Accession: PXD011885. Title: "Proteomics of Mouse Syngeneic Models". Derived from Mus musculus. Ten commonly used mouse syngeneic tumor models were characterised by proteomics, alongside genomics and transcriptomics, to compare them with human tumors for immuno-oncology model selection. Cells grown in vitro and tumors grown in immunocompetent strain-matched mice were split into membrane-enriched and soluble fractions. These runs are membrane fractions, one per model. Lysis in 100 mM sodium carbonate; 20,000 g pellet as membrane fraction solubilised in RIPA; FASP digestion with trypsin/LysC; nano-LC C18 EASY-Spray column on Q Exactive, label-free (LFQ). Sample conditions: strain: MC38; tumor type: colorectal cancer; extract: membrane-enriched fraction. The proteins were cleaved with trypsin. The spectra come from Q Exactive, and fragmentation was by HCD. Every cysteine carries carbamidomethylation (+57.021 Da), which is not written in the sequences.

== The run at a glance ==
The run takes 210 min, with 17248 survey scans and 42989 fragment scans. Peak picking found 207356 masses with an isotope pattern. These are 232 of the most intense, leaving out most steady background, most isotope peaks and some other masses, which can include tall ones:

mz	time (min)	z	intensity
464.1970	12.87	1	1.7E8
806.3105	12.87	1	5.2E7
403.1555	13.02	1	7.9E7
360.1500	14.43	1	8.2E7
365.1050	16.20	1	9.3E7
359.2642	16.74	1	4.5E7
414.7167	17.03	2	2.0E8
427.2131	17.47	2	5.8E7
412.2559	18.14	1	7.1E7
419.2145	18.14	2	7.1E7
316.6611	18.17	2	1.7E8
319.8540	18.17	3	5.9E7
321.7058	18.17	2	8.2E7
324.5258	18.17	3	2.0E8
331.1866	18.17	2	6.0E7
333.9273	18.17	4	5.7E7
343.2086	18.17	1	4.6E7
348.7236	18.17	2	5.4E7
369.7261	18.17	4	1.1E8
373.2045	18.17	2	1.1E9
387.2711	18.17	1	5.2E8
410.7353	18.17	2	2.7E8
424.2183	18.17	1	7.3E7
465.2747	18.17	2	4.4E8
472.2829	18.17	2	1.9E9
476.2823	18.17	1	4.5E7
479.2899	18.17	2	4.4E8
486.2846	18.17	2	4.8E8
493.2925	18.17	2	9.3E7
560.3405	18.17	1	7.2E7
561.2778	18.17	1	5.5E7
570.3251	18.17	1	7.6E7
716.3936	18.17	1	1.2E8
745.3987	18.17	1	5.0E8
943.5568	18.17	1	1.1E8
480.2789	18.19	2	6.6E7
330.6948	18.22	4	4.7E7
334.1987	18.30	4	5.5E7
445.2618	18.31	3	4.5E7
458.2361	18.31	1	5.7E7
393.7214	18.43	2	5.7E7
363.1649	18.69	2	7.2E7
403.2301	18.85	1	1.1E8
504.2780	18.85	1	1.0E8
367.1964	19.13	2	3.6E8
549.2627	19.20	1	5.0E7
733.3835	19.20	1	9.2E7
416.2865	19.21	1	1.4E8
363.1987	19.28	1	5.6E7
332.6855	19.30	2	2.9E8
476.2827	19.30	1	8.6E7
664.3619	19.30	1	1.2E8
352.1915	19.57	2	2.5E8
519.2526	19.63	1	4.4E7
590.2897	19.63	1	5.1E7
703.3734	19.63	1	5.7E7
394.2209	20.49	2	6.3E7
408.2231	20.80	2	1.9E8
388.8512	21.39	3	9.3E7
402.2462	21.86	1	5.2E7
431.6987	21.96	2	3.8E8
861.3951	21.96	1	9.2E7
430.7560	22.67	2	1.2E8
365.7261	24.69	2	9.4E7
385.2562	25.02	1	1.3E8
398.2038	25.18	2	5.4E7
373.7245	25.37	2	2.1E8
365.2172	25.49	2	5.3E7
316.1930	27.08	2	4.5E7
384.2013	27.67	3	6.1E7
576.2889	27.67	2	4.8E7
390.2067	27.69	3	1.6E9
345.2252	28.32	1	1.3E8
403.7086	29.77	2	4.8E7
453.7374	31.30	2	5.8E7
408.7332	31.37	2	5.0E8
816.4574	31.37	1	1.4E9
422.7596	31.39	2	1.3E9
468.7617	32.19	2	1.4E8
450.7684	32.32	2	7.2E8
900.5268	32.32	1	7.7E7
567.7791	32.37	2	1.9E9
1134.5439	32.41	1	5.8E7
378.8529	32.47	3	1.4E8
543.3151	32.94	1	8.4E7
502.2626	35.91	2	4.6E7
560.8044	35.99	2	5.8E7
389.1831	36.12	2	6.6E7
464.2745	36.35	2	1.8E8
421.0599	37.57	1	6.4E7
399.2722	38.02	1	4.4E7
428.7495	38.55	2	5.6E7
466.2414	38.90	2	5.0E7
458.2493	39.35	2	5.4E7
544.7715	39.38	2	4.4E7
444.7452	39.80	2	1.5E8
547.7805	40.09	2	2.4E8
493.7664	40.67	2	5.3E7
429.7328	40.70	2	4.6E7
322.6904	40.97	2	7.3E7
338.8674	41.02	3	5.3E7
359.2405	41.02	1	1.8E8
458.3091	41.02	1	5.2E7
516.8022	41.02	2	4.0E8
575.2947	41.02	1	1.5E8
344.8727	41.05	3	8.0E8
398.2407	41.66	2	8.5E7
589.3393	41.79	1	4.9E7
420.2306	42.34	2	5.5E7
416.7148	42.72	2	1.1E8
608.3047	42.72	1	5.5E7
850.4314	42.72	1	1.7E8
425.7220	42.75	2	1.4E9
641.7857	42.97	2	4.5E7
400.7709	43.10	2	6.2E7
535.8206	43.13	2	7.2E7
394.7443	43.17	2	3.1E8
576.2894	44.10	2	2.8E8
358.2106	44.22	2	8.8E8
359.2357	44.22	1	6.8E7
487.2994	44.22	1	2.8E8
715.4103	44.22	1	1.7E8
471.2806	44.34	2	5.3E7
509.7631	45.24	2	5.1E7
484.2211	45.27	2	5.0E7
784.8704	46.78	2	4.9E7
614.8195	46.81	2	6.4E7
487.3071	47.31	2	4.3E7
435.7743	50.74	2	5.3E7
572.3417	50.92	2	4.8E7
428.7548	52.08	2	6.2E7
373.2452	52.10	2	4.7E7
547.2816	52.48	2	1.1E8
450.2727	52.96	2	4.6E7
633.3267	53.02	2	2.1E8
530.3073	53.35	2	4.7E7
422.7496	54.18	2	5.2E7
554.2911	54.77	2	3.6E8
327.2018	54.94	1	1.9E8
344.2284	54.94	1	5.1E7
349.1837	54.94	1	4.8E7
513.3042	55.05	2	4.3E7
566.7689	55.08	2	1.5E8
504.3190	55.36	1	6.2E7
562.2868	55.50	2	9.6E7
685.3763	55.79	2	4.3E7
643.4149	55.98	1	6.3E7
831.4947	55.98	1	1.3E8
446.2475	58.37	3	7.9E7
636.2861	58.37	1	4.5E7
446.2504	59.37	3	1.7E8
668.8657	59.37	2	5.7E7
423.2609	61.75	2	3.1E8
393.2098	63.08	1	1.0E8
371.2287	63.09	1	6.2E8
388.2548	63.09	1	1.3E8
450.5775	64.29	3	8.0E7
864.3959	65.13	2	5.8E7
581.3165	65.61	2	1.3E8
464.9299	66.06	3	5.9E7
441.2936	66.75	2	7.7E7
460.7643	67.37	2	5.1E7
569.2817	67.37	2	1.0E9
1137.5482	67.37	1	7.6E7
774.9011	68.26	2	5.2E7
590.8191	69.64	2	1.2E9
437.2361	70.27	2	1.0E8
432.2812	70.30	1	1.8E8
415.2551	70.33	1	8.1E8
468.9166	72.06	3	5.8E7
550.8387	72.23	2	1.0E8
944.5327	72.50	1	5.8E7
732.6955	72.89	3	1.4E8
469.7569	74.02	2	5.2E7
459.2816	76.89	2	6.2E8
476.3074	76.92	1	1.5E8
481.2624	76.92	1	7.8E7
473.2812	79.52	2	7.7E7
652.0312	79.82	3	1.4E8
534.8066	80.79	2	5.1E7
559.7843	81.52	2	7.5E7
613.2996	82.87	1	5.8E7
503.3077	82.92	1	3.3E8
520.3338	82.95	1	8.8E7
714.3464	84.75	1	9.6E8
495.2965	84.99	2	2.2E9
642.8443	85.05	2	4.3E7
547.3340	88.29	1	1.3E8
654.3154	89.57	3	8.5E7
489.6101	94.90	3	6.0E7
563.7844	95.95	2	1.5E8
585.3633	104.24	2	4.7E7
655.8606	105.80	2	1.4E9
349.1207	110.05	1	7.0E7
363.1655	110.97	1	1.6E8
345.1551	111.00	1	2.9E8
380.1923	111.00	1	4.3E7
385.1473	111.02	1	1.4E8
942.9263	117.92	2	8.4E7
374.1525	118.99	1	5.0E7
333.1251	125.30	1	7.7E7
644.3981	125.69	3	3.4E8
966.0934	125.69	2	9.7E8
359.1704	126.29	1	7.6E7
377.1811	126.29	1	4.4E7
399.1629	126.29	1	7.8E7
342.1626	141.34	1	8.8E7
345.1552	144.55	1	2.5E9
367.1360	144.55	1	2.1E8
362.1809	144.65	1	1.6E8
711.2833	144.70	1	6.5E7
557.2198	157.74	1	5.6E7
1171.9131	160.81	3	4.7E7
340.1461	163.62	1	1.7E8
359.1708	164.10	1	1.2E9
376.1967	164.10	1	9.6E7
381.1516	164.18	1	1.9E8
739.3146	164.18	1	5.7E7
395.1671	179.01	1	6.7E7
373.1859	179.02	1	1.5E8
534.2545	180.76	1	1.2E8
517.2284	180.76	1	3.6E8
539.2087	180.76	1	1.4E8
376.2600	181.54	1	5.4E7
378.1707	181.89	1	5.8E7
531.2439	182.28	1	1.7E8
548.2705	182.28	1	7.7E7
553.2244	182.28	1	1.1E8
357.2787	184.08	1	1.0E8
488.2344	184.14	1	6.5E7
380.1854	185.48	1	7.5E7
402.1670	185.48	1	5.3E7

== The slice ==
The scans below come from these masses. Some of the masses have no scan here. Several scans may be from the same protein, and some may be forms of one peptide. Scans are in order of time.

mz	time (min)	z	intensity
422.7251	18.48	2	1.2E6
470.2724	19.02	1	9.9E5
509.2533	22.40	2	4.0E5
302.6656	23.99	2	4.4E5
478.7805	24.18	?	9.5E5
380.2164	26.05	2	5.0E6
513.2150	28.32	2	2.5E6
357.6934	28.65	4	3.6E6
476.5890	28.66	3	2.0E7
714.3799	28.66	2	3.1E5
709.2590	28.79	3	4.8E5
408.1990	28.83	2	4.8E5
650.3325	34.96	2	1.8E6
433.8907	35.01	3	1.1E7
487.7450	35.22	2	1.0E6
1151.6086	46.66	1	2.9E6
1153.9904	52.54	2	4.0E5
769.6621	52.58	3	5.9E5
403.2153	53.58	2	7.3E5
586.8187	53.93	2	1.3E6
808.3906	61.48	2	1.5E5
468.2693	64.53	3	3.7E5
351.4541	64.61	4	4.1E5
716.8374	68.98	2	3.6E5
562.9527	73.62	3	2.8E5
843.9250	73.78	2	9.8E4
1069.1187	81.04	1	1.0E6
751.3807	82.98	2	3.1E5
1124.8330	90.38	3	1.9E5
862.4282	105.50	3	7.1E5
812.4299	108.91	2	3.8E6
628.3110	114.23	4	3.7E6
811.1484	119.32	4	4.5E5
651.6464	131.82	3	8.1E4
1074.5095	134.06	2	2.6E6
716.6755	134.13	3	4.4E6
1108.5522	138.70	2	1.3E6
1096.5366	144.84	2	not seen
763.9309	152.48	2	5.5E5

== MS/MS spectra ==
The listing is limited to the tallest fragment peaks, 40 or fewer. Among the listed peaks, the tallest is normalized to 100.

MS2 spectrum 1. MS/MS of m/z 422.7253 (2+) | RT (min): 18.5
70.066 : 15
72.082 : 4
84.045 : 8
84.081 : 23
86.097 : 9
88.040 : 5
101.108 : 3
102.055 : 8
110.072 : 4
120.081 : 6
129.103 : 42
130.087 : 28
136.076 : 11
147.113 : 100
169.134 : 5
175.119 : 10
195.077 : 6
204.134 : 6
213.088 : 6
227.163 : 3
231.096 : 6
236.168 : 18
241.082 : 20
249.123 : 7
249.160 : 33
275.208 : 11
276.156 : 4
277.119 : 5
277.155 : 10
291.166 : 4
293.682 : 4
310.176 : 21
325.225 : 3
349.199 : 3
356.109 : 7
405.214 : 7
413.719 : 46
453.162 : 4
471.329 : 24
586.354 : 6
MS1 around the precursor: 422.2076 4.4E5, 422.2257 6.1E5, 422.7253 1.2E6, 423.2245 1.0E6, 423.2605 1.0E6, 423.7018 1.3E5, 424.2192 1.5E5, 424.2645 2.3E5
Proposed sequence: EEDPVKK (98%)
Protein: Heterogeneous nuclear ribonucleoprotein A/B (Hnrnpab, Q99020)
Assignments: imm. P at 70.066; imm. V at 72.082; imm. E-18 at 84.045; imm. K-17 at 84.081; imm. D at 88.040; imm. K at 101.108; a1 at 102.055; y1-18 at 129.103; y1-17 at 130.087; y1 at 147.113; int. DP at 213.088; a2 at 231.096; y4^2+ at 236.168; b2-18 at 241.082; y2 at 275.208; y5^2+ at 293.682; int. PVK at 325.225; y6-18^2+ at 349.199; b3-18 at 356.109; prec-18^2+ at 413.719; b4-18 at 453.162; y4 at 471.329; y5 at 586.354

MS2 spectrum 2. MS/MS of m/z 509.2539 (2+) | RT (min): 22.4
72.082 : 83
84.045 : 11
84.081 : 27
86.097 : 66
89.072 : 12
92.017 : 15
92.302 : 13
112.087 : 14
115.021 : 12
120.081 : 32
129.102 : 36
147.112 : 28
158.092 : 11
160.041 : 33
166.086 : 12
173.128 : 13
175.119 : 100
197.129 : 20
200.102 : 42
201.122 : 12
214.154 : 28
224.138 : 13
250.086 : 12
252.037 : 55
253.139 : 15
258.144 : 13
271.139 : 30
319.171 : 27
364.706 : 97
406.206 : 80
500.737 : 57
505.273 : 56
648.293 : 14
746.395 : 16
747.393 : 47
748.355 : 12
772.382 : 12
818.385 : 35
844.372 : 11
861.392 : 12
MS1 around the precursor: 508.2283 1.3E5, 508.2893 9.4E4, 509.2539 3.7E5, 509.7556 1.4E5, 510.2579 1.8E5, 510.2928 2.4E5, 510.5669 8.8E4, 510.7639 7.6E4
Proposed sequence: AQAVQESER (60%); alternatively RPSRDCAR (15%)
Another sequence also explains some of the peaks.
Protein: Pleckstrin homology-like domain family B member 1 (Phldb1, Q6PDH0), if the peptide is right
Assignments, taking the likeliest candidate: imm. V at 72.082; imm. E-18 at 84.045; imm. R-17 at 112.087; y1-17 at 158.092; y1 at 175.119; b2 at 200.102; b3 at 271.139; prec-17^2+ at 500.737; y5 at 648.293

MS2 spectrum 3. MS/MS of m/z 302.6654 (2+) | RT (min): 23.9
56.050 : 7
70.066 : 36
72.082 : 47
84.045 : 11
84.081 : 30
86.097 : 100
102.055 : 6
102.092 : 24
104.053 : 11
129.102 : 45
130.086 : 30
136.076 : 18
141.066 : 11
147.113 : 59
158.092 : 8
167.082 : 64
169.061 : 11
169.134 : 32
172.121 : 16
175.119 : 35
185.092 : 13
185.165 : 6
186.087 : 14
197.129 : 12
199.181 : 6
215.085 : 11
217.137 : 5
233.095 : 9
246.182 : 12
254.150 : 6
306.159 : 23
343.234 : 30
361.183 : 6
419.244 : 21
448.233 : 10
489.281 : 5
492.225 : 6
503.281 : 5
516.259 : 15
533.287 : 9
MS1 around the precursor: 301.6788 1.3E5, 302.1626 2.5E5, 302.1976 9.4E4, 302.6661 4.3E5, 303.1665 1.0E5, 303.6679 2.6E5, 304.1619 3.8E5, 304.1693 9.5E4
Proposed sequence: no confident match

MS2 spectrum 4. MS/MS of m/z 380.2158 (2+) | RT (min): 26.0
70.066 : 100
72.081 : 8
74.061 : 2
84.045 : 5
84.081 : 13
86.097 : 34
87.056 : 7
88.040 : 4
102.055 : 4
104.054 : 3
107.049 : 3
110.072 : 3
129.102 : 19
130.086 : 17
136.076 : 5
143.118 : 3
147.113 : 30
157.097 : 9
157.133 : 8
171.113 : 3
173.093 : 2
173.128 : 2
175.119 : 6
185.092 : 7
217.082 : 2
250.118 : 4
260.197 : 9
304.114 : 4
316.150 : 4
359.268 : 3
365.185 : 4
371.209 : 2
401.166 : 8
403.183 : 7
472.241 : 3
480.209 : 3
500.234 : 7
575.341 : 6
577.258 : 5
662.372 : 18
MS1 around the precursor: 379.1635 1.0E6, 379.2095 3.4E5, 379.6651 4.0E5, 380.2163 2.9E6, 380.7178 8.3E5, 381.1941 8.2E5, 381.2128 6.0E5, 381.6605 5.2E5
Proposed sequence: not identified

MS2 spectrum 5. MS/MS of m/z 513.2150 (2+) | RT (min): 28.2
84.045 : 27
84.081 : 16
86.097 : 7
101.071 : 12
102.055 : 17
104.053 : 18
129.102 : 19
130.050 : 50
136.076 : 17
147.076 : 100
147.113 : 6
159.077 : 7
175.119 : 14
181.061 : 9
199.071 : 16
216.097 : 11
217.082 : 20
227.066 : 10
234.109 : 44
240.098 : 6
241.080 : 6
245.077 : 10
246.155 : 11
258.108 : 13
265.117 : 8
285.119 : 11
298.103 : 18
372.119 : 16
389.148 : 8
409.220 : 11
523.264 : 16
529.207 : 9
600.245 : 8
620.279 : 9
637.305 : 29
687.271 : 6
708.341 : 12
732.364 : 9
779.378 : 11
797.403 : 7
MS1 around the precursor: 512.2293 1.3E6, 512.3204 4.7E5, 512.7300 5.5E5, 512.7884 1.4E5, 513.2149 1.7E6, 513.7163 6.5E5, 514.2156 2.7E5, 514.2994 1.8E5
Proposed sequence: QEMASASSSQ (80%)
Protein: Heterogeneous nuclear ribonucleoprotein A1 (Hnrnpa1, P49312), if the peptide is right
Assignments: imm. E-18 at 84.045; a1 at 101.071; imm. E at 102.055; imm. M at 104.053; y1-17 at 130.050; y1 at 147.076; int. AS at 159.077; y2-18 at 216.097; y2-17 at 217.082; y2 at 234.109; b2-18 at 240.098; b2-17 at 241.080; b2 at 258.108; b3-17 at 372.119; b3 at 389.148; b5-18 at 529.207; b6-18 at 600.245; b7-18 at 687.271

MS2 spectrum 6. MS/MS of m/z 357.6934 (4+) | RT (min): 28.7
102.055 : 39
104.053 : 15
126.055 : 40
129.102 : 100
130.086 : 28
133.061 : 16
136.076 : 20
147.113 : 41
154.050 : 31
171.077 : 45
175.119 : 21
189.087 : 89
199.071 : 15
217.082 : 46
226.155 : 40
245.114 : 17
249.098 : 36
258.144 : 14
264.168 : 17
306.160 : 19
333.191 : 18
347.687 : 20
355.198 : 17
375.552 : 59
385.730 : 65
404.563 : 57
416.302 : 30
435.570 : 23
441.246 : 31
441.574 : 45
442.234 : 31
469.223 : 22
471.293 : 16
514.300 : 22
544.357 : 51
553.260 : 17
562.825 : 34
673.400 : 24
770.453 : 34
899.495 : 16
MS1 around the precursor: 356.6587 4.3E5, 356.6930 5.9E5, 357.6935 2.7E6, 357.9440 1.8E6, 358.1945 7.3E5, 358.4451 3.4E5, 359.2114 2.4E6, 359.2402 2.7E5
Proposed sequence: SESPKEPEQLRK (99%)
Protein: Heterogeneous nuclear ribonucleoprotein A1 (Hnrnpa1, P49312)
Assignments: imm. E at 102.055; y1-18 at 129.102; y1-17 at 130.086; y1 at 147.113; a2 at 189.087; b2-18 at 199.071; b2 at 217.082; int. PK at 226.155; int. KE at 258.144; y4-17^2+ at 264.168; int. PKE at 355.198; y9^3+ at 375.552; y6^2+ at 385.730; y10^3+ at 404.563; y3 at 416.302; y7-18^2+ at 441.246; y8^2+ at 514.300; y4 at 544.357; y9^2+ at 562.825; y5 at 673.400; y6 at 770.453; y7 at 899.495

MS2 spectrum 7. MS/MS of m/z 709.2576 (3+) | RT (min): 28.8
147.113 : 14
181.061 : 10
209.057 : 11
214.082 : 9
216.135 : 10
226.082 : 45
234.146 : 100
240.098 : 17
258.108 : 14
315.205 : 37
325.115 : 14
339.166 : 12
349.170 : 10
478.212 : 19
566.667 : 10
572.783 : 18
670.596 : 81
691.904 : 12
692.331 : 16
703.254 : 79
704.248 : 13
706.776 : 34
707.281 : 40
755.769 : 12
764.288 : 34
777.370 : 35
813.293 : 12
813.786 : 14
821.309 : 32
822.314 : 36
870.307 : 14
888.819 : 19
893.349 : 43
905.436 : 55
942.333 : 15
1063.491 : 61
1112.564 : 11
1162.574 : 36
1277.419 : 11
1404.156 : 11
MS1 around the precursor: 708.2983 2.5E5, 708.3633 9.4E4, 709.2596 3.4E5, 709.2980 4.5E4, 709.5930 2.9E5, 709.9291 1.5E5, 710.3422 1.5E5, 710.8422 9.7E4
Proposed sequence: QNGSNDS[Phospho]DRYSDNDEDSK (75%); alternatively QNGSNDSDRYS[Phospho]DNDEDSK (25%)
The peaks do not settle the modification site.
Protein: Lamina-associated polypeptide 2, isoforms beta/delta/epsilon/gamma (Tmpo, Q61029)
Assignments, taking the likeliest candidate: y1 at 147.113; y2-18 at 216.135; b2-17 at 226.082; y2 at 234.146; y3 at 349.170; y4 at 478.212; prec-18^3+ at 703.254; y12-98^2+ at 706.776; y6 at 707.281; y12^2+ at 755.769; y13-98^2+ at 764.288; y13^2+ at 813.293; y14-98^2+ at 821.309; y7 at 822.314; y14^2+ at 870.307; y16-98^2+ at 893.349; y16^2+ at 942.333

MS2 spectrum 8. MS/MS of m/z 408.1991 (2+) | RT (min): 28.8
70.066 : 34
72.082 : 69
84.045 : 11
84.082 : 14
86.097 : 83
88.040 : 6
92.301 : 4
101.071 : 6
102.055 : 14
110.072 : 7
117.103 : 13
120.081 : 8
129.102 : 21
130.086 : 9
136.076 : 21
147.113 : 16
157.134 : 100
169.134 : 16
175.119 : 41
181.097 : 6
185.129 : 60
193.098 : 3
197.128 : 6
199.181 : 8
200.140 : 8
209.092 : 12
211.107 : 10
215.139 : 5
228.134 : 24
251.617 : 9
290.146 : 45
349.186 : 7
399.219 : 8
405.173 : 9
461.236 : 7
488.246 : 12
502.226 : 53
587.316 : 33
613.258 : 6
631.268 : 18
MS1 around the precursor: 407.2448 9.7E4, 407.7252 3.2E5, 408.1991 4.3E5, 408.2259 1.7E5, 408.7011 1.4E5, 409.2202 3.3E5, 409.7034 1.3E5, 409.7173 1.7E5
Proposed sequence: ALEPDDR (99%)
Protein: Chloride channel CLIC-like protein 1 (Clcc1, Q99LI2)
Assignments: imm. P at 70.066; imm. E-18 at 84.045; imm. L/I at 86.097; imm. D at 88.040; imm. E at 102.055; a2 at 157.134; y1 at 175.119; b2 at 185.129; y4^2+ at 251.617; y2 at 290.146; y3 at 405.173; y4 at 502.226; y5-18 at 613.258; y5 at 631.268

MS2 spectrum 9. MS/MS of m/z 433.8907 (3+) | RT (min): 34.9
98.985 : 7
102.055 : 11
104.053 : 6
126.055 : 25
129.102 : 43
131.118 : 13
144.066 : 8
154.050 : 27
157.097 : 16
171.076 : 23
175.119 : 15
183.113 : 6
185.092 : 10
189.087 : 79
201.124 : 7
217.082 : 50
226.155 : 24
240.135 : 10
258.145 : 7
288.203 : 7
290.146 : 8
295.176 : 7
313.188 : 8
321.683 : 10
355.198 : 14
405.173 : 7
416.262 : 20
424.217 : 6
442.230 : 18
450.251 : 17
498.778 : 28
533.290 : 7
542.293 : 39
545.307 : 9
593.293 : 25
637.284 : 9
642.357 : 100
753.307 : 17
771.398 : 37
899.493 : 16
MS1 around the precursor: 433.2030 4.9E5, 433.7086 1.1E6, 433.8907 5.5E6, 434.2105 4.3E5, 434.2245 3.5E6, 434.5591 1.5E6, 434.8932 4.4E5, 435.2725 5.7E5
Against scan 6, the neutral mass is about 128.09 Da lighter. Recurring here: scan 6's b2. Shifted by that mass, divided by the ion's charge: that scan's y3 to 288.203 (y2 here), y4 to 416.262 (y3 here), y5 to 545.307 (y4 here), y6 to 642.357 (y5 here), y6^2+ to 321.683 (y5^2+ here).
Proposed sequence: SESPKEPEQLR (99%)
Protein: Heterogeneous nuclear ribonucleoprotein A1 (Hnrnpa1, P49312)
Assignments: imm. E at 102.055; int. SP-28 at 157.097; y1 at 175.119; int. SP at 185.092; a2 at 189.087; b2 at 217.082; int. PK at 226.155; int. KE-18 at 240.135; int. KE at 258.145; y2 at 288.203; int. SPK-18 at 295.176; int. SPK at 313.188; y5^2+ at 321.683; int. PKE at 355.198; y3 at 416.262; int. ESPK at 442.230; y7^2+ at 450.251; y8^2+ at 498.778; y9-18^2+ at 533.290; y9^2+ at 542.293; y4 at 545.307; y5 at 642.357; y6 at 771.398; y7 at 899.493

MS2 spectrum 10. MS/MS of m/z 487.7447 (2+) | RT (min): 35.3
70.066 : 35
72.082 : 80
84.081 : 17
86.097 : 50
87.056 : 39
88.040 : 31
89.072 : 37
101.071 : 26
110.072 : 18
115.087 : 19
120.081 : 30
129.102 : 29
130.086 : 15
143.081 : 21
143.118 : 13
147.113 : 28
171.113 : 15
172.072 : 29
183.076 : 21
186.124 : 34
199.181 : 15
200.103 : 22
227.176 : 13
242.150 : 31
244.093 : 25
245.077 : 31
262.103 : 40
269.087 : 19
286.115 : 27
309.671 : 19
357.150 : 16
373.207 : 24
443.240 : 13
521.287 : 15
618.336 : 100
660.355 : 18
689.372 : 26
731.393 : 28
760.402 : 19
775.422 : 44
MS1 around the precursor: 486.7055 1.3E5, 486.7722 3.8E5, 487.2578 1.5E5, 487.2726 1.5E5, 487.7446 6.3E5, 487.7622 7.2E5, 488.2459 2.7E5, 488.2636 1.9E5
Proposed sequence: NGNAPFAQR (99%)
Protein: Cytochrome c oxidase assembly factor 3 homolog, mitochondrial (Coa3, Q9D2R6)
Assignments: imm. P at 70.066; a1 at 87.056; imm. Q at 101.071; imm. F at 120.081; b2 at 172.072; b3-17 at 269.087; b3 at 286.115; y5^2+ at 309.671; b4 at 357.150; y4 at 521.287; y5 at 618.336; y6 at 689.372

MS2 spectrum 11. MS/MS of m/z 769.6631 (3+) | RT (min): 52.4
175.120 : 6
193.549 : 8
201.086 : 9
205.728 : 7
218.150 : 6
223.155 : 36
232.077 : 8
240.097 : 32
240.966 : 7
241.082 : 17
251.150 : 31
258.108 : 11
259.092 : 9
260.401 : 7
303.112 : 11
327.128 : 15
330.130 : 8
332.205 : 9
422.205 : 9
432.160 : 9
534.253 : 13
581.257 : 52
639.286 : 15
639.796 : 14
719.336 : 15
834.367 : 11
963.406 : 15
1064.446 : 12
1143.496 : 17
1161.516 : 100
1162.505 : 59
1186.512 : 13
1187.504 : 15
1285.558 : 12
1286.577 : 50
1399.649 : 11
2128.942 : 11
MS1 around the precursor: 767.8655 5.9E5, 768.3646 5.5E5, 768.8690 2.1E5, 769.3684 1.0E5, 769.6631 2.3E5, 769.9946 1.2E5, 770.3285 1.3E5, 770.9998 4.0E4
Proposed sequence: EQSICAAEEQPTEDGQSDANK (90%)
Protein: Translocation protein SEC63 homolog (Sec63, Q8VHE0)
Assignments: int. AE at 201.086; int. CA at 232.077; b2-18 at 240.097; b2-17 at 241.082; b2 at 258.108; int. EE at 259.092; int. CAA at 303.112; b3-18 at 327.128; int. AEE at 330.130; int. CAAE at 432.160; y5 at 534.253; y11^2+ at 581.257; y7 at 719.336; y8 at 834.367; y9 at 963.406; y10 at 1064.446; y11-18 at 1143.496; y11 at 1161.516

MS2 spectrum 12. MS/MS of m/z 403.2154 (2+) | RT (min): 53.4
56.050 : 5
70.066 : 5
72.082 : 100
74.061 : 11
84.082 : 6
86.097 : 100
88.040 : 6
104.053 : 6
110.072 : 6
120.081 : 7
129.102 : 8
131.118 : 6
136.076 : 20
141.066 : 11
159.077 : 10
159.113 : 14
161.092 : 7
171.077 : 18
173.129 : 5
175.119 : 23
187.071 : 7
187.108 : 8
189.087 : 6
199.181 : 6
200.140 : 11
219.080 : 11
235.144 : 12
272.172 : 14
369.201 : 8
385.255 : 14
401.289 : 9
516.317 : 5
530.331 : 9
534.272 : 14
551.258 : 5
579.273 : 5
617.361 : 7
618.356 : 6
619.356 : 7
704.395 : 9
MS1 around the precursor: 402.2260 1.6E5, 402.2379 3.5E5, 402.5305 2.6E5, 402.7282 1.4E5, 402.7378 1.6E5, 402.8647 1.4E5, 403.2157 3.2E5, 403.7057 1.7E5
Proposed sequence: unassigned

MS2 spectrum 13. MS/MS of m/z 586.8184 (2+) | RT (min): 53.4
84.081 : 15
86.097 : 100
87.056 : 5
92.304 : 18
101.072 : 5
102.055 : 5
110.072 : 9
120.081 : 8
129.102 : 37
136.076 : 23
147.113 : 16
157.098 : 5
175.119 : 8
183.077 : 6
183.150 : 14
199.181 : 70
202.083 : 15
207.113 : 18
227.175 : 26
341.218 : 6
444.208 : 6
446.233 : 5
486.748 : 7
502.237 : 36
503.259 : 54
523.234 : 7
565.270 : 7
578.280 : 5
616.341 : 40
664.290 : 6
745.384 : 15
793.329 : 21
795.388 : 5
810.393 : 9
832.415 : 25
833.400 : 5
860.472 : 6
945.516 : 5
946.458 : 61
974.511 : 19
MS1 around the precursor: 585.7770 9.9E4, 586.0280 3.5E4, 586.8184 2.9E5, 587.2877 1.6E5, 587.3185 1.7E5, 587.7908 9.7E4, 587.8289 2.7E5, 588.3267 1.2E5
Proposed sequence: LINSELGSPSR (99%)
Protein: Heparan-alpha-glucosaminide N-acetyltransferase (Hgsnat, Q3UDW8)
Assignments: imm. L/I at 86.097; imm. N at 87.056; imm. E at 102.055; y1 at 175.119; a2 at 199.181; int. NS at 202.083; b2 at 227.175; b3 at 341.218; int. INSE at 444.208; y4 at 446.233; y5 at 503.259; y6 at 616.341; y7 at 745.384; y8 at 832.415; y9 at 946.458

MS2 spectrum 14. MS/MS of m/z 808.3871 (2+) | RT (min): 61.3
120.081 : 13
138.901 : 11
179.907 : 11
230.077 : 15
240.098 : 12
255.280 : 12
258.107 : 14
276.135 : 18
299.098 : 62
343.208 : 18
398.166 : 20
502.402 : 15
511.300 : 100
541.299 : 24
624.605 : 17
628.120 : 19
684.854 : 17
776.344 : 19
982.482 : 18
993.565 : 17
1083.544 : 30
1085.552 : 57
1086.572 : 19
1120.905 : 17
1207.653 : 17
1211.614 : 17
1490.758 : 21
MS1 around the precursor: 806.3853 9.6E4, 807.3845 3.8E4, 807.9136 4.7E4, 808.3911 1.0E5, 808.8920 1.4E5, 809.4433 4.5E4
Proposed sequence: EQFQTEQDVPAPAR (90%)
Protein: E3 ubiquitin-protein ligase RNF170 (Rnf170, Q8CBG9)
Assignments: imm. F at 120.081; b2-18 at 240.098; b2 at 258.107; y3 at 343.208; y5 at 511.300; y9 at 982.482; y10 at 1083.544; y11 at 1211.614

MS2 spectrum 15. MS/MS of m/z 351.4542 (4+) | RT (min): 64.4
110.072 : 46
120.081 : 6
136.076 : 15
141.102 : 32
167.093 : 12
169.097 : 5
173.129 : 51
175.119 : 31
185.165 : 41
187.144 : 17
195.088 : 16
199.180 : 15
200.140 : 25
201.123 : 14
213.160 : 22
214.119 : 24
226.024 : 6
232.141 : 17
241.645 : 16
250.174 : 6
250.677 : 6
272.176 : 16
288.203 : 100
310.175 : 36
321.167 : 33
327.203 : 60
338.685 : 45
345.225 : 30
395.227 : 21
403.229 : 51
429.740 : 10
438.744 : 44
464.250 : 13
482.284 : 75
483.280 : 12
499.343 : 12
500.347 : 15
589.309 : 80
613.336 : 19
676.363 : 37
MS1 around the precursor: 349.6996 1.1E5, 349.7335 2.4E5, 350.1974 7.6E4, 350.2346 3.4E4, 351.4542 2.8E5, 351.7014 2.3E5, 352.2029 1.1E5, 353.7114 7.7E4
Proposed sequence: IVNLSSLGHHLGR (99%)
Protein: Retinol dehydrogenase 11 (Rdh11, Q9QYF1)
Assignments: imm. H at 110.072; int. GH-28 at 167.093; int. LS-28 at 173.129; y1 at 175.119; a2 at 185.165; int. GH at 195.088; int. LS at 201.123; b2 at 213.160; int. VN at 214.119; y2 at 232.141; y4^2+ at 241.645; y5^2+ at 310.175; b3 at 327.203; y6^2+ at 338.685; y3 at 345.225; y7^2+ at 395.227; y8-18^2+ at 429.740; y8^2+ at 438.744; y4 at 482.284; y6 at 676.363

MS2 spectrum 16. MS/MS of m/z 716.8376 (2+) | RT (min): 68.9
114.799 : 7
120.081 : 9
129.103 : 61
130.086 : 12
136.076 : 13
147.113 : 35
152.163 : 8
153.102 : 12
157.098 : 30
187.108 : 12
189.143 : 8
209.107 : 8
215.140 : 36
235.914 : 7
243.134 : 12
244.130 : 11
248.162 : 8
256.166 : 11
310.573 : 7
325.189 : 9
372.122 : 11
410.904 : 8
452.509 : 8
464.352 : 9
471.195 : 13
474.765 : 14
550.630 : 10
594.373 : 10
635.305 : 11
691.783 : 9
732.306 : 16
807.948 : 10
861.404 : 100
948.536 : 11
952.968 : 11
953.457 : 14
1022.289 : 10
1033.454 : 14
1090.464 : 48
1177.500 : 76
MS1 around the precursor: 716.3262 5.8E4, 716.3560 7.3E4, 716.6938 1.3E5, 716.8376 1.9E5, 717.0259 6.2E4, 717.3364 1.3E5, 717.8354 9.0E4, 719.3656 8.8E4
Proposed sequence: VGVSGGDPEDMEIK (99%)
Protein: Mannosyl-oligosaccharide 1,2-alpha-mannosidase IB (Man1a2, P39098)
Assignments: a2 at 129.103; y1-17 at 130.086; y1 at 147.113; b2 at 157.098; int. VS at 187.108; int. EI-28 at 215.140; int. EI at 243.134; int. GVS at 244.130; b3 at 256.166; b4-18 at 325.189; y5 at 635.305; y7 at 861.404; y9 at 1033.454; y10 at 1090.464; y11 at 1177.500

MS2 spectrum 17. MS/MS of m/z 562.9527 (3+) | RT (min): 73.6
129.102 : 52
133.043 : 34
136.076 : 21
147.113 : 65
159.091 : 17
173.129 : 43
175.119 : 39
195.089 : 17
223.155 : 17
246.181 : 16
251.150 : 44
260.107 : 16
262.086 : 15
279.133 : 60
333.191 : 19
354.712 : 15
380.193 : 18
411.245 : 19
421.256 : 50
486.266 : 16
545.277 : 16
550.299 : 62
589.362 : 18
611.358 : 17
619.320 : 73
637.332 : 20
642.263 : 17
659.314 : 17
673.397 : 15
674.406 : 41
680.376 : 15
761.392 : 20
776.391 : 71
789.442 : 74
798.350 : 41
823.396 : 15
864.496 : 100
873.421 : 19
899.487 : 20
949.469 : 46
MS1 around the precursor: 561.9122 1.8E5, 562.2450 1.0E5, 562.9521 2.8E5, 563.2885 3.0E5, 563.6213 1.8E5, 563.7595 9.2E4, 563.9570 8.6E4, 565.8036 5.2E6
Proposed sequence: HLGLESTCDDSIIVK (99%)
Protein: Hexokinase-2 (Hk2, O08528)
Assignments: y1-18 at 129.102; imm. C(cam) at 133.043; y1 at 147.113; a2 at 223.155; y2 at 246.181; b2 at 251.150; b4 at 421.256; b5 at 550.299; b6-18 at 619.320; b6 at 637.332; y6 at 674.406; y7 at 789.442; y8 at 949.469

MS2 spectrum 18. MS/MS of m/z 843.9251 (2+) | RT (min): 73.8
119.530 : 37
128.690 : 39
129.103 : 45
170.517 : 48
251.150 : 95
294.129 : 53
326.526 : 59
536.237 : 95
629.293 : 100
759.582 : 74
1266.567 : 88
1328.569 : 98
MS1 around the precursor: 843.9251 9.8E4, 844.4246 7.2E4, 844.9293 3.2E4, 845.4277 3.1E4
Proposed sequence: HLGLESTCDDSIIVK (60%)
Protein: Hexokinase-2 (Hk2, O08528), if the peptide is right
Assignments: y1-18 at 129.103; b2 at 251.150; y11 at 1266.567; b12 at 1328.569

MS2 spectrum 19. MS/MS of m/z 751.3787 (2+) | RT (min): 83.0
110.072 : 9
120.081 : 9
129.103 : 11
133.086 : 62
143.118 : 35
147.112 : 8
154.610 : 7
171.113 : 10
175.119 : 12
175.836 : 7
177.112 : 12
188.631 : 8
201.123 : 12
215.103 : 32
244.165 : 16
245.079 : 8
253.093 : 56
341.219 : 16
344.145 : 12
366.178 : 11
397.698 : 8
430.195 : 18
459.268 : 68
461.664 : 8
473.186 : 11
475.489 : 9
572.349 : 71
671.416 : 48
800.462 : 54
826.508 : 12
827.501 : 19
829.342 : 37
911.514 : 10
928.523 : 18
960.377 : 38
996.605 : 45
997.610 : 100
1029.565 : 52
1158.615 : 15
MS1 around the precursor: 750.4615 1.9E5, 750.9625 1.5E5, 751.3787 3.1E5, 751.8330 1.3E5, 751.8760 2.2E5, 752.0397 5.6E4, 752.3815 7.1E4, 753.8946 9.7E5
Proposed sequence: VDEETQEVLGNLR (99%)
Protein: 45 kDa calcium-binding protein (Sdf4, Q61112)
Assignments: y1 at 175.119; b2 at 215.103; b3 at 344.145; y4 at 459.268; b4 at 473.186; y5 at 572.349; y6 at 671.416; y7 at 800.462; y8 at 928.523; y9 at 1029.565; y10 at 1158.615

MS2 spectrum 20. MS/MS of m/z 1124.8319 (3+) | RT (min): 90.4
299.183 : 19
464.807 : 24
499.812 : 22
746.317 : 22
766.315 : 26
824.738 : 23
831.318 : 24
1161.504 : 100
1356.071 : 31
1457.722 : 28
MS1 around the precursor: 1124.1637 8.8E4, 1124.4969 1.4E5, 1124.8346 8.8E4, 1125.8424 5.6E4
Proposed sequence: QTMAEVFEKEQSICAAEEQPTEDGQSDANK isolated at M+2 (60%)
Protein: Translocation protein SEC63 homolog (Sec63, Q8VHE0), if the peptide is right
Assignments: y11 at 1161.504; y24^2+ at 1356.071

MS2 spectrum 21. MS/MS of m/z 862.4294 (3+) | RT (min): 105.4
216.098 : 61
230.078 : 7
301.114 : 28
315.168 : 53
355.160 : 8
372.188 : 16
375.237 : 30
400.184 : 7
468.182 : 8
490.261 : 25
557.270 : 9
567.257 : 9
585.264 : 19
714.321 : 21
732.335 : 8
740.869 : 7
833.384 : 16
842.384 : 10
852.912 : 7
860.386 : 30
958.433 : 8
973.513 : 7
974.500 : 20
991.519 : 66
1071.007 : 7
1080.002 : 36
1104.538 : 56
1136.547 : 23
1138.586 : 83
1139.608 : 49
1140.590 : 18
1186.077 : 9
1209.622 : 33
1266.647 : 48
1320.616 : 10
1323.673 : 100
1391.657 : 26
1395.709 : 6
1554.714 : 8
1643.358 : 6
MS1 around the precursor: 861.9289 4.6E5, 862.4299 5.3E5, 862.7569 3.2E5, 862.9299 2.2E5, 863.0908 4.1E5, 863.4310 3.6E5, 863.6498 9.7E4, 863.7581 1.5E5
Proposed sequence: no reliable match

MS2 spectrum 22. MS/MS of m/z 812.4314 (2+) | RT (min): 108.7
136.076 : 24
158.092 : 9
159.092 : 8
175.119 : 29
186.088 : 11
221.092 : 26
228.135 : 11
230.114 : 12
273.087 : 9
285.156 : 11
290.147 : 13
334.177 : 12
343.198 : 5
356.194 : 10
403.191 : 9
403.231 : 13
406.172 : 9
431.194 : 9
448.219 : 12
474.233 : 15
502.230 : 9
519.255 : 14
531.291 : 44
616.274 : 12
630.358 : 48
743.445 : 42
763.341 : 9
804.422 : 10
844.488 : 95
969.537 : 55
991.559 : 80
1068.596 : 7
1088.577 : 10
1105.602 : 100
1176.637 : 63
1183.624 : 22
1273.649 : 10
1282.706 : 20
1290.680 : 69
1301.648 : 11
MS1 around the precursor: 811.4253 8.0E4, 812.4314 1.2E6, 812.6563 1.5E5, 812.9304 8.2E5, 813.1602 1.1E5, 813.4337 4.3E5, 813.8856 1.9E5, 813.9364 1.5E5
Proposed sequence: YGLNANFTLVQLDR (75%)
Assignments: imm. Y at 136.076; y1-17 at 158.092; y1 at 175.119; int. NA at 186.088; b2 at 221.092; int. LN at 228.135; int. GLN at 285.156; y2 at 290.147; b3 at 334.177; int. GLNA at 356.194; y3 at 403.231; b4-17 at 431.194; b4 at 448.219; b5-17 at 502.230; b5 at 519.255; y4 at 531.291; b6-17 at 616.274; y5 at 630.358; y6 at 743.445; b7-17 at 763.341; y7 at 844.488; y8 at 991.559; y9-17 at 1088.577; y9 at 1105.602; y10 at 1176.637; y11-17 at 1273.649; y11 at 1290.680

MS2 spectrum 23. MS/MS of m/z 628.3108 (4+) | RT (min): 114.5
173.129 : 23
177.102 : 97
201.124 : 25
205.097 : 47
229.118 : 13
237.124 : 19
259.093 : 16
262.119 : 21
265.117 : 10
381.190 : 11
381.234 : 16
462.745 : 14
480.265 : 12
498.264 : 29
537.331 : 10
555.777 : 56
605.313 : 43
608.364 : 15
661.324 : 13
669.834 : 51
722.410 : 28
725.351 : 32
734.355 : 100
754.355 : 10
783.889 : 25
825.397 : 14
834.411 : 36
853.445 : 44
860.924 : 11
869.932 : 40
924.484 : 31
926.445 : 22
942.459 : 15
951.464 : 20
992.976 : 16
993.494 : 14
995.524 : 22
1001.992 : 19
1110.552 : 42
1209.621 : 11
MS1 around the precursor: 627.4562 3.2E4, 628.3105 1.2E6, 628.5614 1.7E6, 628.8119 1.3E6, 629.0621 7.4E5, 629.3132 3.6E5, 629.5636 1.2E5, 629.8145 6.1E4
Proposed sequence: GFGFVTYATVEEVDAAMNARPHK (99%)
Protein: Heterogeneous nuclear ribonucleoprotein A1 (Hnrnpa1, P49312)
Assignments: int. VT-28 at 173.129; a2 at 177.102; int. VT at 201.124; b2 at 205.097; int. VE at 229.118; int. TY-28 at 237.124; int. EE at 259.093; b3 at 262.119; int. TY at 265.117; y8^2+ at 462.745; y9^2+ at 498.264; y4 at 537.331; y10^2+ at 555.777; y11^2+ at 605.313; y5 at 608.364; y12-17^2+ at 661.324; y12^2+ at 669.834; y6 at 722.410; y13-18^2+ at 725.351; y13^2+ at 734.355; b7-18 at 754.355; y14^2+ at 783.889; b8-18 at 825.397; y15^2+ at 834.411; y7 at 853.445; y16-18^2+ at 860.924; y16^2+ at 869.932; y8 at 924.484; b9-18 at 926.445; y17-18^2+ at 942.459; y17^2+ at 951.464; y18-18^2+ at 992.976; y9 at 995.524; y18^2+ at 1001.992; y10 at 1110.552; y11 at 1209.621

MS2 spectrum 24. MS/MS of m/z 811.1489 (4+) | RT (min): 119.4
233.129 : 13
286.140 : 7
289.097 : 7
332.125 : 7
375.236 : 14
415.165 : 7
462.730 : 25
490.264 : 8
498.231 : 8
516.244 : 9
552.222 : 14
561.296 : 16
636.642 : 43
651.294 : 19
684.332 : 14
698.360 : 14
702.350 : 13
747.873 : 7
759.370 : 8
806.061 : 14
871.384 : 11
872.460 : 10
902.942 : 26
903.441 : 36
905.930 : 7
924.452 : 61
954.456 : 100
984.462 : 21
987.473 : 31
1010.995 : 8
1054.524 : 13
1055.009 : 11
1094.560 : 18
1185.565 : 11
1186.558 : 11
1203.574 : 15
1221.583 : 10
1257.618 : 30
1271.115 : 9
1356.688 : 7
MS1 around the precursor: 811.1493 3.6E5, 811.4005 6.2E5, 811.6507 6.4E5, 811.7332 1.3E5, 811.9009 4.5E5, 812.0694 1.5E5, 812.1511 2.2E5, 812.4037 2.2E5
Proposed sequence: PYGPTSVGLDFSLPGMEHVYGIPEHADSLR (99%)
Protein: Neutral alpha-glucosidase AB (Ganab, Q8BHN3)
Assignments: a2 at 233.129; int. PTS at 286.140; y3 at 375.236; int. PGME at 415.165; y8^2+ at 462.730; y4 at 490.264; b5-18 at 498.231; b5 at 516.244; int. PGMEH at 552.222; y5 at 561.296; y17^3+ at 636.642; int. PGMEHV at 651.294; b7-18 at 684.332; y6 at 698.360; b7 at 702.350; b8 at 759.370; b9 at 872.460; y16^2+ at 905.930; y8 at 924.452; y17^2+ at 954.456; b10 at 987.473; y18^2+ at 1010.995; y19^2+ at 1054.524; y10 at 1094.560; y21^2+ at 1185.565; b12-18 at 1203.574; b12 at 1221.583; y11 at 1257.618; y12 at 1356.688

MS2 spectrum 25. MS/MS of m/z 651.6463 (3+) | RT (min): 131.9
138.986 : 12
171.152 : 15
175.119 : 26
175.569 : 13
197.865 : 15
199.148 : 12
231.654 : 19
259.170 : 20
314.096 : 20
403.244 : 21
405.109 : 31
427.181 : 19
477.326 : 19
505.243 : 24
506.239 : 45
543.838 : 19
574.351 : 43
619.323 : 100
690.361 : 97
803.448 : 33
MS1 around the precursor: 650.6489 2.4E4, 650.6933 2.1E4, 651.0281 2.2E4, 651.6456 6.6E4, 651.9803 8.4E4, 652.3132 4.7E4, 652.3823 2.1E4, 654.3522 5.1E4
Proposed sequence: DECLQFTANALALAMER (90%)
Protein: Proteasome subunit beta type-6 (Psmb6, Q60692)
Assignments: y1 at 175.119; b3 at 405.109; y4 at 506.239; y5 at 619.323; y6 at 690.361; y7 at 803.448

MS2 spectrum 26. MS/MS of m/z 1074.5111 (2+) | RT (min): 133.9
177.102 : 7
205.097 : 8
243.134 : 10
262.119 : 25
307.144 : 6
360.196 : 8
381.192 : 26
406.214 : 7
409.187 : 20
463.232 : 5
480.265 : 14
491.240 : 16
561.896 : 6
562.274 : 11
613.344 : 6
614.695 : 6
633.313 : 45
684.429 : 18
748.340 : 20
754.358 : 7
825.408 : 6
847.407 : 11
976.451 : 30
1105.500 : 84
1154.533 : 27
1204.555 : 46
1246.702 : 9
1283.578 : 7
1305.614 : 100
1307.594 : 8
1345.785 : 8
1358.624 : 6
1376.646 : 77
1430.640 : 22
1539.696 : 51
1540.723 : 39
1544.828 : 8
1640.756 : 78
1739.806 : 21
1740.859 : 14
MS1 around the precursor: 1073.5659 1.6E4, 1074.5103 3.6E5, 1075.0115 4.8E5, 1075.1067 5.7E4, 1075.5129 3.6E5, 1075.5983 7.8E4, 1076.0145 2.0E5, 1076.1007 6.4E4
Compared with scan 23, this peptide measures about 362.21 Da lighter. Shared peaks include scan 23's b2 and b3. Moved by the same mass: that scan's y6 to 360.196 (y3 here), y7 to 491.240 (y4 here), y8 to 562.274 (y5 here), y9 to 633.313 (y6 here), y10 to 748.340 (y7 here).
Proposed sequence: GFGFVTYATVEEVDAAMNAR (99%)
Protein: Heterogeneous nuclear ribonucleoprotein A1 (Hnrnpa1, P49312)
Assignments: a2 at 177.102; b2 at 205.097; b3 at 262.119; y3 at 360.196; a4 at 381.192; b4 at 409.187; y4 at 491.240; y5 at 562.274; y6 at 633.313; y7 at 748.340; b7-18 at 754.358; y8 at 847.407; y9 at 976.451; y10 at 1105.500; y11 at 1204.555; b12-18 at 1283.578; y12 at 1305.614; y13-18 at 1358.624; y13 at 1376.646; y14 at 1539.696; y15 at 1640.756; y16 at 1739.806

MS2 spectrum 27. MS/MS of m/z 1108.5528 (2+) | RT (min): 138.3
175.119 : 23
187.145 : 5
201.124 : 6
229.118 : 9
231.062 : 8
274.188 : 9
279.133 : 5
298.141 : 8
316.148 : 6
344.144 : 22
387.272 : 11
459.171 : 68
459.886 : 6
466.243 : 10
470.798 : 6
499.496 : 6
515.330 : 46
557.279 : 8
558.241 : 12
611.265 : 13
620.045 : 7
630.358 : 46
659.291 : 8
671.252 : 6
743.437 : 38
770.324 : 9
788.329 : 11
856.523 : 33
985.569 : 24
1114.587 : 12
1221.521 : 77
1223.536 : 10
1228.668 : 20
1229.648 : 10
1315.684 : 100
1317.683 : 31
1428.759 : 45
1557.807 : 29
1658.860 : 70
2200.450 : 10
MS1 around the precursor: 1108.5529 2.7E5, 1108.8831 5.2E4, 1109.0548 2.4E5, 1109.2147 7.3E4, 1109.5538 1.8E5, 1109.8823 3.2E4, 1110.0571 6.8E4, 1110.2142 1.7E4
Proposed sequence: DDLDVTELSNEELLDQLVR (99%)
Protein: Lamina-associated polypeptide 2, isoforms beta/delta/epsilon/gamma (Tmpo, Q61029)
Assignments: y1 at 175.119; int. VT at 201.124; int. DL at 229.118; b2 at 231.062; y2 at 274.188; a3 at 316.148; b3 at 344.144; y3 at 387.272; b4 at 459.171; y4 at 515.330; b5 at 558.241; y5 at 630.358; b6 at 659.291; y6 at 743.437; b7-18 at 770.324; b7 at 788.329; y7 at 856.523; y8 at 985.569; y10 at 1228.668; y11 at 1315.684; y12 at 1428.759; y13 at 1557.807; y14 at 1658.860

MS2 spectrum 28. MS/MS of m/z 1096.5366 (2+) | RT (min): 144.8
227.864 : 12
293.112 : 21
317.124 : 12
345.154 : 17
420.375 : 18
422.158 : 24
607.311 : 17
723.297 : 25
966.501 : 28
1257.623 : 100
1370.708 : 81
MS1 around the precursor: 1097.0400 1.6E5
Proposed sequence: YEEVMAVLGSFPYVTMDIK (90%)
Protein: Translocation protein SEC63 homolog (Sec63, Q8VHE0)
Assignments: b2 at 293.112; b3 at 422.158; y5 at 607.311; b6 at 723.297; y8 at 966.501; y11 at 1257.623; y12 at 1370.708

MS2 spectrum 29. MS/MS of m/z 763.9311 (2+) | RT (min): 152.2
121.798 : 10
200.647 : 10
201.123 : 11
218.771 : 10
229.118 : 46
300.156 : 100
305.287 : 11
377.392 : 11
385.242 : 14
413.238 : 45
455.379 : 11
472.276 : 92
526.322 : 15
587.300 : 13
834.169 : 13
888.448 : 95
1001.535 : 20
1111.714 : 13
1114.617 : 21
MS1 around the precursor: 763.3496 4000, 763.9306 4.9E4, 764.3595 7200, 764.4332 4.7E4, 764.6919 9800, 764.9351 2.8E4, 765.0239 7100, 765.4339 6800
Proposed sequence: DLAILLGMLDPVEK (99%)
Protein: Peroxiredoxin-6 (Prdx6, O08709)
Assignments: a2 at 201.123; b2 at 229.118; b3 at 300.156; a4 at 385.242; b4 at 413.238; y4 at 472.276; b5 at 526.322; y5 at 587.300; y8 at 888.448; y9 at 1001.535; y10 at 1114.617

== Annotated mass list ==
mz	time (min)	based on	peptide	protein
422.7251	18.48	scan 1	EEDPVKK	Hnrnpab
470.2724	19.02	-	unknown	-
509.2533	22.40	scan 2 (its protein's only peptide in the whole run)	AQAVQESER (uncertain)	Phldb1, if the peptide is right (rests on one peptide)
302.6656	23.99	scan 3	unknown	-
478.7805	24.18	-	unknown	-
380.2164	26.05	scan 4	unknown	-
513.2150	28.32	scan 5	QEMASASSSQ (uncertain)	Hnrnpa1, if the peptide is right
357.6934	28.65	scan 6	SESPKEPEQLRK	Hnrnpa1
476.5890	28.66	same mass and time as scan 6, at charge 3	SESPKEPEQLRK	Hnrnpa1
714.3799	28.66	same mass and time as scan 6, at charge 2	SESPKEPEQLRK	Hnrnpa1
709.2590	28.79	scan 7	QNGSNDS[Phospho]DRYSDNDEDSK (site uncertain)	Tmpo
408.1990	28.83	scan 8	ALEPDDR	Clcc1
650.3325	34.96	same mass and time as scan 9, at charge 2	SESPKEPEQLR	Hnrnpa1
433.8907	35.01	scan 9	SESPKEPEQLR	Hnrnpa1
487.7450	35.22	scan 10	NGNAPFAQR	Coa3
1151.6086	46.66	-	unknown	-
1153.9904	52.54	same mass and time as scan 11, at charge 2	EQSICAAEEQPTEDGQSDANK	Sec63
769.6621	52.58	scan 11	EQSICAAEEQPTEDGQSDANK	Sec63
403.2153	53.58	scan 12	unknown	-
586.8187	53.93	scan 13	LINSELGSPSR	Hgsnat
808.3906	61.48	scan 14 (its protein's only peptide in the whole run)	EQFQTEQDVPAPAR	Rnf170 (rests on one peptide)
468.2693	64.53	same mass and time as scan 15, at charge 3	IVNLSSLGHHLGR	Rdh11
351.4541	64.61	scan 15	IVNLSSLGHHLGR	Rdh11
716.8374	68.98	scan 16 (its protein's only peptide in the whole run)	VGVSGGDPEDMEIK	Man1a2 (rests on one peptide)
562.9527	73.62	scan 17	HLGLESTCDDSIIVK	Hk2
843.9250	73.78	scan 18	HLGLESTCDDSIIVK (uncertain)	Hk2, if the peptide is right
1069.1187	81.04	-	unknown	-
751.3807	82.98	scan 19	VDEETQEVLGNLR	Sdf4
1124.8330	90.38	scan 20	QTMAEVFEKEQSICAAEEQPTEDGQSDANK isolated at M+2 (uncertain)	Sec63, if the peptide is right
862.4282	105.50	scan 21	unknown	-
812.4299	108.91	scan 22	YGLNANFTLVQLDR (uncertain)	-
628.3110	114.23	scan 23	GFGFVTYATVEEVDAAMNARPHK	Hnrnpa1
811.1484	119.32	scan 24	PYGPTSVGLDFSLPGMEHVYGIPEHADSLR	Ganab
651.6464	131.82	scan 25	DECLQFTANALALAMER	Psmb6
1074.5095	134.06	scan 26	GFGFVTYATVEEVDAAMNAR	Hnrnpa1
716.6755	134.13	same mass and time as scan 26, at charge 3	GFGFVTYATVEEVDAAMNAR	Hnrnpa1
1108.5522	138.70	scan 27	DDLDVTELSNEELLDQLVR	Tmpo
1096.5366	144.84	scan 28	YEEVMAVLGSFPYVTMDIK	Sec63
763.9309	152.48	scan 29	DLAILLGMLDPVEK	Prdx6

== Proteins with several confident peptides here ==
- Scans 6, 9, 23 and 26: 4 peptides of Heterogeneous nuclear ribonucleoprotein A1 (Hnrnpa1, P49312). These scans cover residues 4-15 and 56-78 of its 320 residues. Scan 5 may belong here too.
- Scans 7 and 27: 2 peptides of Lamina-associated polypeptide 2, isoforms beta/delta/epsilon/gamma (Tmpo, Q61029). These scans cover residues 107-125 and 173-190 of its 452 residues.
- Scans 11 and 28: 2 peptides of Translocation protein SEC63 homolog (Sec63, Q8VHE0). These scans cover residues 432-450 and 486-506 of its 760 residues. Scan 20 may belong here too.